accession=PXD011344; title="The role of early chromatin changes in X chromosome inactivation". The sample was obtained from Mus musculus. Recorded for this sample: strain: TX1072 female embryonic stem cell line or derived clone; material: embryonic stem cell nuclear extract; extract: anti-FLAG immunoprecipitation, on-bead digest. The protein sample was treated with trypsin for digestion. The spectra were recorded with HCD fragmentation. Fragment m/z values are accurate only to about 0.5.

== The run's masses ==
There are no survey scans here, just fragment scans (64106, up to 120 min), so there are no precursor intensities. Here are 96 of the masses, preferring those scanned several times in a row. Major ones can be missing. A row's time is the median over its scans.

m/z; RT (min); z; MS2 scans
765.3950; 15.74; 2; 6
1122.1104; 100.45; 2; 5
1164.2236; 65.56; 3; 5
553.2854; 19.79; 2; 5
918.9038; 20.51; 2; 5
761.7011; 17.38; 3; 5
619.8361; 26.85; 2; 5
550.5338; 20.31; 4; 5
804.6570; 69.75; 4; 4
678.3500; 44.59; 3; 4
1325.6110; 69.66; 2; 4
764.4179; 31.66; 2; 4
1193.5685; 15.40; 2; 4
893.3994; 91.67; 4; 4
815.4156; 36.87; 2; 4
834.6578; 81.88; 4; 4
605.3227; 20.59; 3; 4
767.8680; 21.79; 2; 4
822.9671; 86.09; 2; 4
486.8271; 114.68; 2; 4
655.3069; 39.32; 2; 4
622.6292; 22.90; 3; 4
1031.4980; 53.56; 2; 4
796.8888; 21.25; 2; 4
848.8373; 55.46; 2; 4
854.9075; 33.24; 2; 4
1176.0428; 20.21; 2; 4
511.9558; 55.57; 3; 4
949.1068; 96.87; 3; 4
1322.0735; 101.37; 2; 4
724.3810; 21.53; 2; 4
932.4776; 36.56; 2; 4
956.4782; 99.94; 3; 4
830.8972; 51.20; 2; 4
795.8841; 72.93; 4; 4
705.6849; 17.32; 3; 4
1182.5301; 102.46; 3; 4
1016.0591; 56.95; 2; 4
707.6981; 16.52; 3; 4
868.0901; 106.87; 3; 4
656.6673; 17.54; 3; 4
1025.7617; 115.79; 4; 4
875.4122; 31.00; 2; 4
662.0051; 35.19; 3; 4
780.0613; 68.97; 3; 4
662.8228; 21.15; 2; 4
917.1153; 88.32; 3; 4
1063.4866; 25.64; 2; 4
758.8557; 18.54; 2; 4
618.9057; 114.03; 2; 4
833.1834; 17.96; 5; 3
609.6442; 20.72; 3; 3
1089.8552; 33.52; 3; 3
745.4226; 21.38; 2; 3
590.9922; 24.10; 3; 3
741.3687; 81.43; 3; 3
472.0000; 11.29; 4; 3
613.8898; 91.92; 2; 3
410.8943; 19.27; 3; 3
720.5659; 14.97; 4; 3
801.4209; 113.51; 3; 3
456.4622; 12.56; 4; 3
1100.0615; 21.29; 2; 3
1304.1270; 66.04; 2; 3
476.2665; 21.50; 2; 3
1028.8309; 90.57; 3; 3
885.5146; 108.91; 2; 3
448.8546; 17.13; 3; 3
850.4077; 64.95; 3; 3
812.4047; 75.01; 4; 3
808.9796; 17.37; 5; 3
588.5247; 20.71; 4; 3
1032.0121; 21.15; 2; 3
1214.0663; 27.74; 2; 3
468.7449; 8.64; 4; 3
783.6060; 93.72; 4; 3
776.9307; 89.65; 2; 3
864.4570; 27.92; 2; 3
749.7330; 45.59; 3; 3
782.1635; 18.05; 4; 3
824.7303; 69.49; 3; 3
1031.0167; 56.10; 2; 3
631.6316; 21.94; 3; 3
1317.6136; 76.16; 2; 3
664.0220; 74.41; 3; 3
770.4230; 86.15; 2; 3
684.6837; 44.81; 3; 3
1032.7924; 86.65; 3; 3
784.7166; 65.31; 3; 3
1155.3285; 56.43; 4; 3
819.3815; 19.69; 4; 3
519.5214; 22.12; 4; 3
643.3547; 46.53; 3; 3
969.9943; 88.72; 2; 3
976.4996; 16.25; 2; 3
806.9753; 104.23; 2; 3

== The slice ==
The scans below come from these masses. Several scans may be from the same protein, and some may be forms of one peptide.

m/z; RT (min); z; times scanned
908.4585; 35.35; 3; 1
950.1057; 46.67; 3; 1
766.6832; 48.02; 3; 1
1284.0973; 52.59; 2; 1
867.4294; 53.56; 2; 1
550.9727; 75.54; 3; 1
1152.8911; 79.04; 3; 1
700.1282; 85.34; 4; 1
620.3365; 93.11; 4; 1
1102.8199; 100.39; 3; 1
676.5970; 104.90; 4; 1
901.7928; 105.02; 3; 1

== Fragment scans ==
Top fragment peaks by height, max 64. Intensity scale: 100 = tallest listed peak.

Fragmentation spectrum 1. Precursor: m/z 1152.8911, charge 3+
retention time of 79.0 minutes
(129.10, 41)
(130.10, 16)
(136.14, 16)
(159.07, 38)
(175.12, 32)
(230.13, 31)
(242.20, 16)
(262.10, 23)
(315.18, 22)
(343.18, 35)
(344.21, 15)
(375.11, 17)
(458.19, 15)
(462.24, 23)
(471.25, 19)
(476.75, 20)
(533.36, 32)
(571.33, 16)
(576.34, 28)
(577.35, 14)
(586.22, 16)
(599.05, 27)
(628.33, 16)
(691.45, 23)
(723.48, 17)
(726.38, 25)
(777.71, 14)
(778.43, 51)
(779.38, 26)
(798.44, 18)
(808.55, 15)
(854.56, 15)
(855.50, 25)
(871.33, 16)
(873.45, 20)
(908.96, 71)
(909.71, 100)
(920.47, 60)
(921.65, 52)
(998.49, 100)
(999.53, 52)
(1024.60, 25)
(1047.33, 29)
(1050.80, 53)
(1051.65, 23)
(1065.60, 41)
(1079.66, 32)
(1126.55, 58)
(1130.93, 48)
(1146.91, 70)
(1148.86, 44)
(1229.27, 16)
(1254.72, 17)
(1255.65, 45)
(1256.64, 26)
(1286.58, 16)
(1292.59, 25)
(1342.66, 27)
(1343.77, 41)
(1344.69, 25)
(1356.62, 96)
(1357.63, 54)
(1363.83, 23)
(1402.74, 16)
Interpreted peaks: immonium Y at 136.14 | immonium W at 159.07 | y1 at 175.12 | b3 at 230.13 | y2 at 262.10 | a4 at 315.18 | b4 at 343.18 | y3 at 375.11 | y4 at 462.24 | b5 or y8^2 at 471.25 | b10^2 at 476.75 | b11^2 at 533.36 | y5 at 576.34 | b12^2 at 599.05 | y11^2 at 628.33 | y6 at 691.45 | y7 at 778.43 | y7 isotope at 779.38 | b8 at 798.44 | b9 at 855.50 | y16^2 at 920.47 | y9 at 998.49 | y9 isotope at 999.53 | b19^2 at 1050.80 | b11 at 1065.60 | y10 at 1126.55 | y19^2 at 1130.93 | precursor-H2O^3 at 1146.91 | y11 at 1255.65 | y11 isotope at 1256.64 | y22-NH3^2 or y22-H2O^2 at 1292.59 | b13 at 1343.77 | b13 isotope at 1344.69 | y12 at 1356.62 | y12 isotope at 1357.63
Rank 1: TAGLKPETGPLMFWSQQNITEQGYSDNSLSR selected as M+1 - 0.95
Source protein: Ubiquitin carboxyl-terminal hydrolase 53 (Usp53, P15975)

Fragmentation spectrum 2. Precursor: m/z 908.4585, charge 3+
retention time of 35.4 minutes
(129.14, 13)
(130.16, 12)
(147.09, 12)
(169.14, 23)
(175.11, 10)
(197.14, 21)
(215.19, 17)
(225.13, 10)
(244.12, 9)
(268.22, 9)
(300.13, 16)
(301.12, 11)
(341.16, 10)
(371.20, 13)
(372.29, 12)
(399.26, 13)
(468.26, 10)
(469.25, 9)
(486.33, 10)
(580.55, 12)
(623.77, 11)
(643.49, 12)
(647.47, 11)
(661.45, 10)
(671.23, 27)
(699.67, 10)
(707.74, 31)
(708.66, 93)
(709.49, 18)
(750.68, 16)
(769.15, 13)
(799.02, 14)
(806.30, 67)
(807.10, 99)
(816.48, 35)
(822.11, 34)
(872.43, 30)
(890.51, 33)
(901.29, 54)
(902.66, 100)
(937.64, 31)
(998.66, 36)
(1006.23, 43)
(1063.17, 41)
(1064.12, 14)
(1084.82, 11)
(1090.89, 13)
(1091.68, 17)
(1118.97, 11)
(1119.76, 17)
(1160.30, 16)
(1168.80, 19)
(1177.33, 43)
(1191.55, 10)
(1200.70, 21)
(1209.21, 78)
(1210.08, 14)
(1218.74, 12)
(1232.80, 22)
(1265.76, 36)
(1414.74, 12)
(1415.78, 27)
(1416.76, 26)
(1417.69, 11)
Interpreted peaks: y1-H2O at 129.14 | y1 at 147.09 | a2 at 215.19 | b2-H2O at 225.13 | b3 at 371.20 | b4-H2O at 468.26 | b4 at 486.33 | b13^2 at 769.15 | precursor-H2O^3 at 902.66 | y8 at 937.64 | y17^2 at 998.66 | y18^2 at 1063.17 | b19^2 at 1118.97 | y19^2 at 1119.76 | b20^2 at 1168.80 | y20^2 at 1177.33 | b21^2 at 1232.80
Rank 1: ELQDLEADDKIHELHPESHVQIK - 0.99
Source protein: Ubiquitin carboxyl-terminal hydrolase 53 (Usp53, P15975)

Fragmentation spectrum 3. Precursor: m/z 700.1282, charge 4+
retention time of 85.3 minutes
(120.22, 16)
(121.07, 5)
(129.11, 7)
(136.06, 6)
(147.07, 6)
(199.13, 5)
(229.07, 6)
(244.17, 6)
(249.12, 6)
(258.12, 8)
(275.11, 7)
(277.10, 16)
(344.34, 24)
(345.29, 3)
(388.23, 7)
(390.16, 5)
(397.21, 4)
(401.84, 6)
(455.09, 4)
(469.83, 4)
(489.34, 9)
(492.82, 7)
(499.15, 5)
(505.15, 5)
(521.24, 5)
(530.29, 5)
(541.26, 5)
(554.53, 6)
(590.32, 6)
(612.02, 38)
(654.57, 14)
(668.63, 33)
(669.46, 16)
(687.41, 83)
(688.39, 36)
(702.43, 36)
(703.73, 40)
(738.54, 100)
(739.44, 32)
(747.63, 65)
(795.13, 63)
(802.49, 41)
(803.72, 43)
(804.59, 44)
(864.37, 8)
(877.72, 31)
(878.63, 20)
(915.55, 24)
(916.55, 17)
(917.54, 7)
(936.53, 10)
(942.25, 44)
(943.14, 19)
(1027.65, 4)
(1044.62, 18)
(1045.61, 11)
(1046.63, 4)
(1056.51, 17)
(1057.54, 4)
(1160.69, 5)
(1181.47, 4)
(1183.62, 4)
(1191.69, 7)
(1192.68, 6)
Interpreted peaks: immonium F at 120.22 | y1-H2O at 129.11 | y1 at 147.07 | y2 at 275.11 | y6^2 at 344.34 | y3 at 388.23 | y7^2 at 401.84 | y4 at 489.34 | b10^2 at 554.53 | y5 at 590.32 | b11^2 at 612.02 | b12^2 at 668.63 | y6 at 687.41 | y6 isotope at 688.39 | b6 at 702.43 | b13^2 at 703.73 | b14-H2O^2 at 738.54 | b14^2 at 747.63 | b15-H2O^2 at 795.13 | y7 at 802.49 | b16^2 at 877.72 | y8 at 915.55 | y8 isotope at 916.55 | b8 at 936.53 | b17^2 at 942.25 | y9-NH3 at 1027.65 | y9 at 1044.62 | y9 isotope at 1045.61 | b19^2 at 1056.51 | y22^2 at 1183.62 | y10 at 1191.69 | y10 isotope at 1192.68
Rank 1: YRLVAVPHGNDIASLFELDPTTLQK - 0.99
Source protein: Inositol 1,4,5-trisphosphate-gated calcium channel ITPR3 (Itpr3, P70227)

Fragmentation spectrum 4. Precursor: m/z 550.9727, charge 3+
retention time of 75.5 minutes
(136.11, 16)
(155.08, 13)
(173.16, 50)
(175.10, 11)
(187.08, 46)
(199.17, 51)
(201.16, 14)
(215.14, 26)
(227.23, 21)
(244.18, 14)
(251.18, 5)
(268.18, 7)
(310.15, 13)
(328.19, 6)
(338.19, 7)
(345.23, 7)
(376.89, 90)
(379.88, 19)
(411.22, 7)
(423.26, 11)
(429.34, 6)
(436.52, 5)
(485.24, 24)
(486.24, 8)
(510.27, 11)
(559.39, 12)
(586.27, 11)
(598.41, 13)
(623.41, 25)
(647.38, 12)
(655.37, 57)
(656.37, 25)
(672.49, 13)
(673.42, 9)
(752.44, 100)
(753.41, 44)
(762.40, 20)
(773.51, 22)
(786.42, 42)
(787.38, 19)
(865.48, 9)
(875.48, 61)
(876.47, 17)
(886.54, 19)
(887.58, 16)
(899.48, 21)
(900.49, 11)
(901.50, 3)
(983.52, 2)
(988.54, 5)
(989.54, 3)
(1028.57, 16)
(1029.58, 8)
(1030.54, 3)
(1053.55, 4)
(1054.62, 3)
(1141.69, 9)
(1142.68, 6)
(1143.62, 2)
Interpreted peaks: immonium Y at 136.11 | a2 at 173.16 | y1 at 175.10 | b4^2 at 187.08 | b2 at 201.16 | a3 at 244.18 | y5^2 at 328.19 | y2 at 338.19 | a4 at 345.23 | y6^2 at 376.89 | y3 at 485.24 | y3 isotope at 486.24 | b5 at 510.27 | y4 at 598.41 | b6 at 623.41 | y5 at 655.37 | y5 isotope at 656.37 | y6 at 752.44 | y6 isotope at 753.41 | y13-H2O^2 at 773.51 | b7 at 786.42 | b7 isotope at 787.38 | y7 at 865.48 | b8 at 899.48 | b8 isotope at 900.49 | y8 at 1028.57 | y8 isotope at 1029.58 | b10 at 1053.55 | b10 isotope at 1054.62 | y9 at 1141.69 | y9 isotope at 1142.68
Rank 1: SLATHLYLPGLFYR - 0.99
Source protein: Ubiquitin carboxyl-terminal hydrolase 53 (Usp53, P15975)

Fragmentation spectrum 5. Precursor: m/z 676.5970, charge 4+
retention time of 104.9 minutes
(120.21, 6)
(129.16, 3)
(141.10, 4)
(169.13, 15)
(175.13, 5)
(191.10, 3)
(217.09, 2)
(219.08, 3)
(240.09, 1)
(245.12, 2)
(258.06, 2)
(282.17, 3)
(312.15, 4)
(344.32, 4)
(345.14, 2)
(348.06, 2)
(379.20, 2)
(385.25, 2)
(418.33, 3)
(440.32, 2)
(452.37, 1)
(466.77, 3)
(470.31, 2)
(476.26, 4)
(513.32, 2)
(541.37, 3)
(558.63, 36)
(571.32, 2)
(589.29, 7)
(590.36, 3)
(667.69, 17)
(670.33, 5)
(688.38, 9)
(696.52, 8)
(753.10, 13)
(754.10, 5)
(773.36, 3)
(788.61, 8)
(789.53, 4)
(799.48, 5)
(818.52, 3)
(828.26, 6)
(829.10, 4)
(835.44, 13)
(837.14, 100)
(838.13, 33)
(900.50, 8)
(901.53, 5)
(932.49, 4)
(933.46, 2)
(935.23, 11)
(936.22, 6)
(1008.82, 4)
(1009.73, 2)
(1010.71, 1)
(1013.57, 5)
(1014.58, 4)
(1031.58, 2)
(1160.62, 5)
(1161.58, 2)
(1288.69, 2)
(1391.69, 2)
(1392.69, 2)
Interpreted peaks: immonium F at 120.21 | y1 at 175.13 | a2 at 191.10 | b2 at 219.08 | y2 at 312.15 | y3 at 440.32 | b4 at 476.26 | y4 at 541.37 | y14^3 at 558.63 | b5-H2O at 571.32 | b5 at 589.29 | b5 isotope at 590.36 | b6 at 688.38 | y11^2 at 696.52 | y12^2 at 753.10 | y13^2 at 788.61 | y6 at 799.48 | b7 at 835.44 | y14^2 at 837.14 | y7 at 900.50 | y7 isotope at 901.53 | b8 at 932.49 | b8 isotope at 933.46 | y16^2 at 935.23 | b9 at 1031.58 | y9 at 1160.62 | y9 isotope at 1161.58 | y10 at 1288.69 | y11 at 1391.69 | y11 isotope at 1392.69
Rank 1: SMEQIVFPVPAICQFLTEETKHR - 0.99
Source protein: Inositol 1,4,5-trisphosphate-gated calcium channel ITPR3 (Itpr3, P70227)

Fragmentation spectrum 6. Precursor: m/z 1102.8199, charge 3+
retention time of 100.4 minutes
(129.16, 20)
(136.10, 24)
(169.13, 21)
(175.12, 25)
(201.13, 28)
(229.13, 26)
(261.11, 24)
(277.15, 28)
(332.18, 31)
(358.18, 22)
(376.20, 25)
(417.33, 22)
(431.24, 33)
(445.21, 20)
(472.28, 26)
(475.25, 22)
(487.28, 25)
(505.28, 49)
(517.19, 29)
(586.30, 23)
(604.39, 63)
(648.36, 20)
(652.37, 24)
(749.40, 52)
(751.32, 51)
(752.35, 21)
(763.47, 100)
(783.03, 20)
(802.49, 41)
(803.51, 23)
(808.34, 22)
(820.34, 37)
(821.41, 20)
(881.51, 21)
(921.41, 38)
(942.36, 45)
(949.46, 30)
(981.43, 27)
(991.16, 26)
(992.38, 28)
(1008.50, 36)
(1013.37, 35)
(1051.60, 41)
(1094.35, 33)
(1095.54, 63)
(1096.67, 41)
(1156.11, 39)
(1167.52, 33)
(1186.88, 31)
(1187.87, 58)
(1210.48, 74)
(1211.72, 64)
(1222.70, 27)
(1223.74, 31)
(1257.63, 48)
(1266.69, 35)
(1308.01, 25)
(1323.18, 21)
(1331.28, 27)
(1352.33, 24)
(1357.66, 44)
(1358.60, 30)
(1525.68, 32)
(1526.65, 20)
Interpreted peaks: y1 at 175.12 | b2 at 277.15 | b3-H2O at 358.18 | b3 at 376.20 | b4-H2O at 487.28 | b4 at 505.28 | y4 at 517.19 | b5-H2O at 586.30 | b5 at 604.39 | y5 at 648.36 | y6 at 749.40 | b6 at 751.32 | b6 isotope at 752.35 | y14^2 at 763.47 | y7 at 820.34 | y7 isotope at 821.41 | y8 at 921.41 | y9 at 1008.50 | y10 at 1095.54 | y10 isotope at 1096.67 | y11 at 1210.48 | b10 at 1222.70 | y26^2 at 1352.33 | y12 at 1357.66 | y12 isotope at 1358.60 | y14 at 1525.68 | y14 isotope at 1526.65
Rank 1: EFVEVFPMQDSGADGTAPAFDSSTATMNLDR - 0.99
Source protein: Inositol 1,4,5-trisphosphate-gated calcium channel ITPR3 (Itpr3, P70227)

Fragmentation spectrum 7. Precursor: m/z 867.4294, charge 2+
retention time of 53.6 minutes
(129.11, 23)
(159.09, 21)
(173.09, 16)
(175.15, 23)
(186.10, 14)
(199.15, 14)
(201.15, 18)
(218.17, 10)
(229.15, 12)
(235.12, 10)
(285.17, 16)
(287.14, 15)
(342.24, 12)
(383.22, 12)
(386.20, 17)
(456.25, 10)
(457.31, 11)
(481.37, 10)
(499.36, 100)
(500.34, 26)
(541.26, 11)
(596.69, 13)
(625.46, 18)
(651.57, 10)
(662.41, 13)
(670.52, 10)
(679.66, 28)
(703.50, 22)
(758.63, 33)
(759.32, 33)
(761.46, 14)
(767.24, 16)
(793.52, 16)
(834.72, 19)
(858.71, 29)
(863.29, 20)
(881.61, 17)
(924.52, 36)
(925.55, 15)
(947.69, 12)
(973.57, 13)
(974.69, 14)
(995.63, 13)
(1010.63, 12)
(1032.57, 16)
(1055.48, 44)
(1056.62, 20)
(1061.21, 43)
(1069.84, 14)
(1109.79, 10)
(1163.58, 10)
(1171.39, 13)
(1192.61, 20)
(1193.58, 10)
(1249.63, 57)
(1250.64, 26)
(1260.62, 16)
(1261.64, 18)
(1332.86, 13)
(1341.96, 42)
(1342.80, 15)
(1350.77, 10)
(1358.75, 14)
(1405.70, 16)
Interpreted peaks: a2 at 173.09 | y1 at 175.15 | b2 at 201.15 | b4 at 386.20 | a5 or y4-NH3 at 457.31 | y11^2 at 625.46 | b7-NH3 at 662.41 | y13^2 at 703.50 | y14-H2O^2 at 758.63 | y7 at 793.52 | precursor-H2O^2 at 858.71 | y8 at 924.52 | y8 isotope at 925.55 | y9 at 1055.48 | y9 isotope at 1056.62 | y10 at 1192.61 | y10 isotope at 1193.58 | y11 at 1249.63 | y11 isotope at 1250.64 | b12 at 1260.62 | y13 at 1405.70
Rank 1: SIQGVGHMMSTMVLSR - 0.99
Source protein: Inositol 1,4,5-trisphosphate-gated calcium channel ITPR3 (Itpr3, P70227)

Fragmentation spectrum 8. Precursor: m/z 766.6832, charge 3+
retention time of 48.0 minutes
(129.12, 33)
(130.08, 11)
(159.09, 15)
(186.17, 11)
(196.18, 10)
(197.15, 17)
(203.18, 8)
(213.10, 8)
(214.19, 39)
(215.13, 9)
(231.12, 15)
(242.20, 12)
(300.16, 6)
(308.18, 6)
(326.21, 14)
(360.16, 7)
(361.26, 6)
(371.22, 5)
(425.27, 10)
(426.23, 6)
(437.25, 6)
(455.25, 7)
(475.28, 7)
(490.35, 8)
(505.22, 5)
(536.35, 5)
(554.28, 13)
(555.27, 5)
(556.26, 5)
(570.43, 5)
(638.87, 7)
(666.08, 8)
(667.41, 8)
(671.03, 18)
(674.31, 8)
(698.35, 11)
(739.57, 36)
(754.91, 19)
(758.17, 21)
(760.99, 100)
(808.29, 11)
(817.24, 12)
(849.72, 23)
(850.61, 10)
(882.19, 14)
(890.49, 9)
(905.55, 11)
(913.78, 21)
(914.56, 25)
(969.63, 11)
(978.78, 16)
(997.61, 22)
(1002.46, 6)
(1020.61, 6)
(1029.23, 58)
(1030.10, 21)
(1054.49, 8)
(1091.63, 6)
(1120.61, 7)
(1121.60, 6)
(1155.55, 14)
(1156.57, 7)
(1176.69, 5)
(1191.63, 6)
Interpreted peaks: y1-H2O at 129.12 | y3^2 at 213.10 | a2 at 214.19 | b2 at 242.20 | b3-NH3 at 326.21 | y3 at 425.27 | b4-NH3 at 455.25 | y4-H2O at 536.35 | y4 at 554.28 | y4 isotope at 555.27 | y5 at 667.41 | y11^2 at 671.03 | b6-H2O at 698.35 | precursor-H2O^3 at 760.99 | y14^2 at 849.72 | y15^2 at 913.78 | y16-H2O^2 at 969.63 | y16^2 at 978.78 | y17^2 at 1029.23 | y8 at 1054.49 | y9 at 1155.55 | y9 isotope at 1156.57
Rank 1: QITEEDLEGKTEEEIEM[+15.9949]MK - 0.55 / QITEEDLEGKTEEEIEMM[+15.9949]K - 0.45
Source protein: U4/U6.U5 small nuclear ribonucleoprotein 27 kDa protein (Snrnp27, Q8K194)

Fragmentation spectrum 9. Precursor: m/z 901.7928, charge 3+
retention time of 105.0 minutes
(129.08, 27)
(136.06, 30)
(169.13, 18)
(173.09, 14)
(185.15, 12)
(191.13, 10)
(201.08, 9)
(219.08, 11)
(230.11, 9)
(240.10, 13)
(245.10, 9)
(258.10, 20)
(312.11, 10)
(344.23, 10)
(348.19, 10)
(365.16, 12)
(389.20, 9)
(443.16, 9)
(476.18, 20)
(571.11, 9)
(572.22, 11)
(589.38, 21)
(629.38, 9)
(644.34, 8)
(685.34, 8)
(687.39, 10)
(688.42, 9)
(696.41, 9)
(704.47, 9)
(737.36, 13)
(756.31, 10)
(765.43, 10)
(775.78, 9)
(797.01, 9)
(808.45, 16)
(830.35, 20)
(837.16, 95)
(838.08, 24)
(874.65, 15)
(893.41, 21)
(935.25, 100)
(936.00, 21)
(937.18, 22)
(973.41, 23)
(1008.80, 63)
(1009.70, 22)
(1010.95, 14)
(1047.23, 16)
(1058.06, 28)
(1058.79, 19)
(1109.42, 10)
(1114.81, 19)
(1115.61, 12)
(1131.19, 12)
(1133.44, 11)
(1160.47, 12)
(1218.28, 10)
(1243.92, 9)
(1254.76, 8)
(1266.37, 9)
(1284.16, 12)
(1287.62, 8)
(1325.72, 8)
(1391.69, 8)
The same neutral mass as scan 5, in a different charge state and at about the same time. Shared peaks include scan 5's b4, b5, y2, y9, y11, y11^2, y14^2 and y16^2.
Interpreted peaks: a2 at 191.13 | b2-H2O at 201.08 | b2 at 219.08 | y2 at 312.11 | b3 at 348.19 | b4 at 476.18 | b5-NH3 at 572.22 | b5 at 589.38 | y11^2 at 696.41 | y14^2 at 837.16 | b16-H2O^2 at 893.41 | y16^2 at 935.25 | y17^2 at 1008.80 | y18^2 at 1058.06 | y19^2 at 1114.81 | y9 at 1160.47 | y11 at 1391.69
Rank 1: SMEQIVFPVPAICQFLTEETKHR - 0.99
Source protein: Inositol 1,4,5-trisphosphate-gated calcium channel ITPR3 (Itpr3, P70227)

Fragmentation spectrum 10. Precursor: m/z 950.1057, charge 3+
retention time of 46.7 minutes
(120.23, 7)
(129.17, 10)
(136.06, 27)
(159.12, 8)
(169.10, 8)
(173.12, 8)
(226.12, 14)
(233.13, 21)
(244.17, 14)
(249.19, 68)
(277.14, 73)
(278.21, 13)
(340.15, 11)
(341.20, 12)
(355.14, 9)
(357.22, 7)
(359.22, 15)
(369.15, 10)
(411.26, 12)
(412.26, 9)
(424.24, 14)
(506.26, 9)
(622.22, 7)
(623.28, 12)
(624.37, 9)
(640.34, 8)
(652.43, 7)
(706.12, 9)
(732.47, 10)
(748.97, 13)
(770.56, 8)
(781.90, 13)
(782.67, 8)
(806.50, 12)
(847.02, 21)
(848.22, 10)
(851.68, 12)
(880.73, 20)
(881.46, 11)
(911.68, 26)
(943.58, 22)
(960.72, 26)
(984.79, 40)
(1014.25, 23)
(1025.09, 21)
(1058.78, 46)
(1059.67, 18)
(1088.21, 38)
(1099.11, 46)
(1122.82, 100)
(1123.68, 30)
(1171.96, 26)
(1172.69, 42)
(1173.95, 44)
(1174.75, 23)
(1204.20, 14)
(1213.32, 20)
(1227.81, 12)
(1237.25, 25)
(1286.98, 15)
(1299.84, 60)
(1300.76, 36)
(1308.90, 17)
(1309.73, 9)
Interpreted peaks: immonium Y at 136.06 | y2 at 233.13 | a2 at 249.19 | b2 at 277.14 | y4-H2O at 359.22 | b3 at 424.24 | y5 at 506.26 | b19^3 at 706.12 | b20^3 at 748.97 | b14-H2O^2 at 770.56 | b21^3 at 781.90 | b8 at 881.46 | b17^2 at 943.58 | y18^2 at 984.79 | b19^2 at 1058.78 | b20^2 at 1122.82 | b21^2 at 1171.96 | y23-H2O^2 at 1204.20 | y23^2 at 1213.32 | y24^2 at 1286.98 | b24-H2O^2 at 1299.84 | b24^2 at 1308.90
Rank 1: LYFPESSGHHSNNSLSQTEQVEGSIT - 0.90
Source protein: Ubiquitin carboxyl-terminal hydrolase 53 (Usp53, P15975)

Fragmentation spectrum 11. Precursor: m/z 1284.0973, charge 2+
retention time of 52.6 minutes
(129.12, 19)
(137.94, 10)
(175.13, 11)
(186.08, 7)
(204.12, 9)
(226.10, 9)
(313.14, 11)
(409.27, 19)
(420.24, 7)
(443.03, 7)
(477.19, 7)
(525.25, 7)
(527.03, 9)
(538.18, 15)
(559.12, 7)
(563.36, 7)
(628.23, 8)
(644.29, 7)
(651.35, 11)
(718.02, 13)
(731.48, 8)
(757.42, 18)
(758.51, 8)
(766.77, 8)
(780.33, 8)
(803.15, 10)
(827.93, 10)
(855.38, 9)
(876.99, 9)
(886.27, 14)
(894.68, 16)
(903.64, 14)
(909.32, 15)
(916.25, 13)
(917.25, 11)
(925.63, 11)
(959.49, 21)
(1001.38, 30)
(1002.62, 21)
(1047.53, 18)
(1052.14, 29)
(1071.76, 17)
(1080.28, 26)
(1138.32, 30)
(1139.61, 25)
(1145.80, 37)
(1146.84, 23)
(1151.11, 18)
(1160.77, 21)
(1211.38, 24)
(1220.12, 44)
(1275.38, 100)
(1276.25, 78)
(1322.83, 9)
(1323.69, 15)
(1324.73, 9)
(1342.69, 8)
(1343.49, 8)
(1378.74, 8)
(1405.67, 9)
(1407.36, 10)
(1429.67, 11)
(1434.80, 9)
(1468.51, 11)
Interpreted peaks: y1-H2O at 129.12 | y3 at 409.27 | b4 at 527.03 | y4 at 538.18 | b5 at 628.23 | y5 at 651.35 | b6 at 757.42 | b6 isotope at 758.51 | y6 at 780.33 | b7 at 886.27 | y7 at 909.32 | b8 at 1001.38 | y9 at 1139.61 | b19^2 at 1145.80 | precursor-H2O^2 at 1275.38
Rank 1: ERQITEEDLEGKTEEEIEMMK - 0.99
Source protein: U4/U6.U5 small nuclear ribonucleoprotein 27 kDa protein (Snrnp27, Q8K194)

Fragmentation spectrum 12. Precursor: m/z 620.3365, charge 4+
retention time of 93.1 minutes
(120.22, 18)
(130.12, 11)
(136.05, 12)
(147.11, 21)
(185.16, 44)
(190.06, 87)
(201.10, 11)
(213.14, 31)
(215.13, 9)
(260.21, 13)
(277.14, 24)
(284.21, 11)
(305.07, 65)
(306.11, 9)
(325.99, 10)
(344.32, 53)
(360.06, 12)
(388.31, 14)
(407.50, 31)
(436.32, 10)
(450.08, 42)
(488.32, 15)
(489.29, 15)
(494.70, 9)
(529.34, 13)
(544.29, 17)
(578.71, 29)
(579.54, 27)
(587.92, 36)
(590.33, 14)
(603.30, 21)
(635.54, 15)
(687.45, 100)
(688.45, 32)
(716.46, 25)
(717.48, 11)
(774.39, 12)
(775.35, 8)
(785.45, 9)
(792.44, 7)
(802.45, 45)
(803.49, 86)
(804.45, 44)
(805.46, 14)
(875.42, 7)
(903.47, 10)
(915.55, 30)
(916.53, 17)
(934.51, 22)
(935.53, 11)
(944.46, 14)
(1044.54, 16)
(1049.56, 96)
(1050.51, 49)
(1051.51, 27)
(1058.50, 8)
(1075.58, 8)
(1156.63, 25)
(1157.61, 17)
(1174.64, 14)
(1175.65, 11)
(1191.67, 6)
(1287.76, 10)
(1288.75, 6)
Relative to scan 3, the neutral mass is about 319.17 Da lighter. Shared peaks include that scan's y4, y5, y6, y6^2, y7, y8, y9 and y10. Shifted by that mass, divided by the ion's charge: that scan's b13^2 to 544.29 (b11^2 here), b14^2 to 587.92 (b12^2 here).
Interpreted peaks: immonium F at 120.22 | y1-NH3 at 130.12 | y1 at 147.11 | a2 at 185.16 | b2 at 213.14 | b3 at 284.21 | y6^2 at 344.32 | y3 at 388.31 | y4 at 489.29 | b11^2 at 544.29 | b12^2 at 587.92 | y5 at 590.33 | b13-H2O^2 at 635.54 | y6 at 687.45 | y6 isotope at 688.45 | y7-NH3 at 785.45 | y7 at 802.45 | a9 at 875.42 | b9 at 903.47 | y8 at 915.55 | y8 isotope at 916.53 | y9 at 1044.54 | b12-H2O at 1156.63 | b12-H2O isotope at 1157.61 | y10 at 1191.67 | b13 at 1287.76 | b13 isotope at 1288.75
Rank 1: LVAVPHGNDIASLFELDPTTLQK - 0.98
Source protein: Inositol 1,4,5-trisphosphate-gated calcium channel ITPR3 (Itpr3, P70227)

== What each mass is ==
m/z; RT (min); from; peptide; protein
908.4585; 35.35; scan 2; ELQDLEADDKIHELHPESHVQIK; Usp53
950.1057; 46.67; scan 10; LYFPESSGHHSNNSLSQTEQVEGSIT; Usp53
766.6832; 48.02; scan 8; QITEEDLEGKTEEEIEM[+15.9949]MK (site uncertain); Snrnp27
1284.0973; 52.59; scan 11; ERQITEEDLEGKTEEEIEMMK; Snrnp27
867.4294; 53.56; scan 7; SIQGVGHMMSTMVLSR; Itpr3
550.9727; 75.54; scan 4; SLATHLYLPGLFYR; Usp53
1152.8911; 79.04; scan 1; TAGLKPETGPLMFWSQQNITEQGYSDNSLSR selected as M+1; Usp53
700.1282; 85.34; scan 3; YRLVAVPHGNDIASLFELDPTTLQK; Itpr3
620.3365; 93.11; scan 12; LVAVPHGNDIASLFELDPTTLQK; Itpr3
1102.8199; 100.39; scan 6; EFVEVFPMQDSGADGTAPAFDSSTATMNLDR; Itpr3
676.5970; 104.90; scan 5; SMEQIVFPVPAICQFLTEETKHR; Itpr3
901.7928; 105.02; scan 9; SMEQIVFPVPAICQFLTEETKHR; Itpr3

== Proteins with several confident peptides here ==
- Scans 1, 2, 4 and 10: 4 peptides of Ubiquitin carboxyl-terminal hydrolase 53 (Usp53, P15975). These scans cover residues 265-278, 751-773, 864-894 and 1044-1069 of its 1069 residues.
- Scans 3, 5, 6, 7, 9 and 12: 5 peptides of Inositol 1,4,5-trisphosphate-gated calcium channel ITPR3 (Itpr3, P70227). These scans cover residues 352-376, 916-931, 997-1027 and 2131-2153 of its 2670 residues.
- Scans 8 and 11: 2 peptides of U4/U6.U5 small nuclear ribonucleoprotein 27 kDa protein (Snrnp27, Q8K194). These scans cover residues 85-105 of its 155 residues.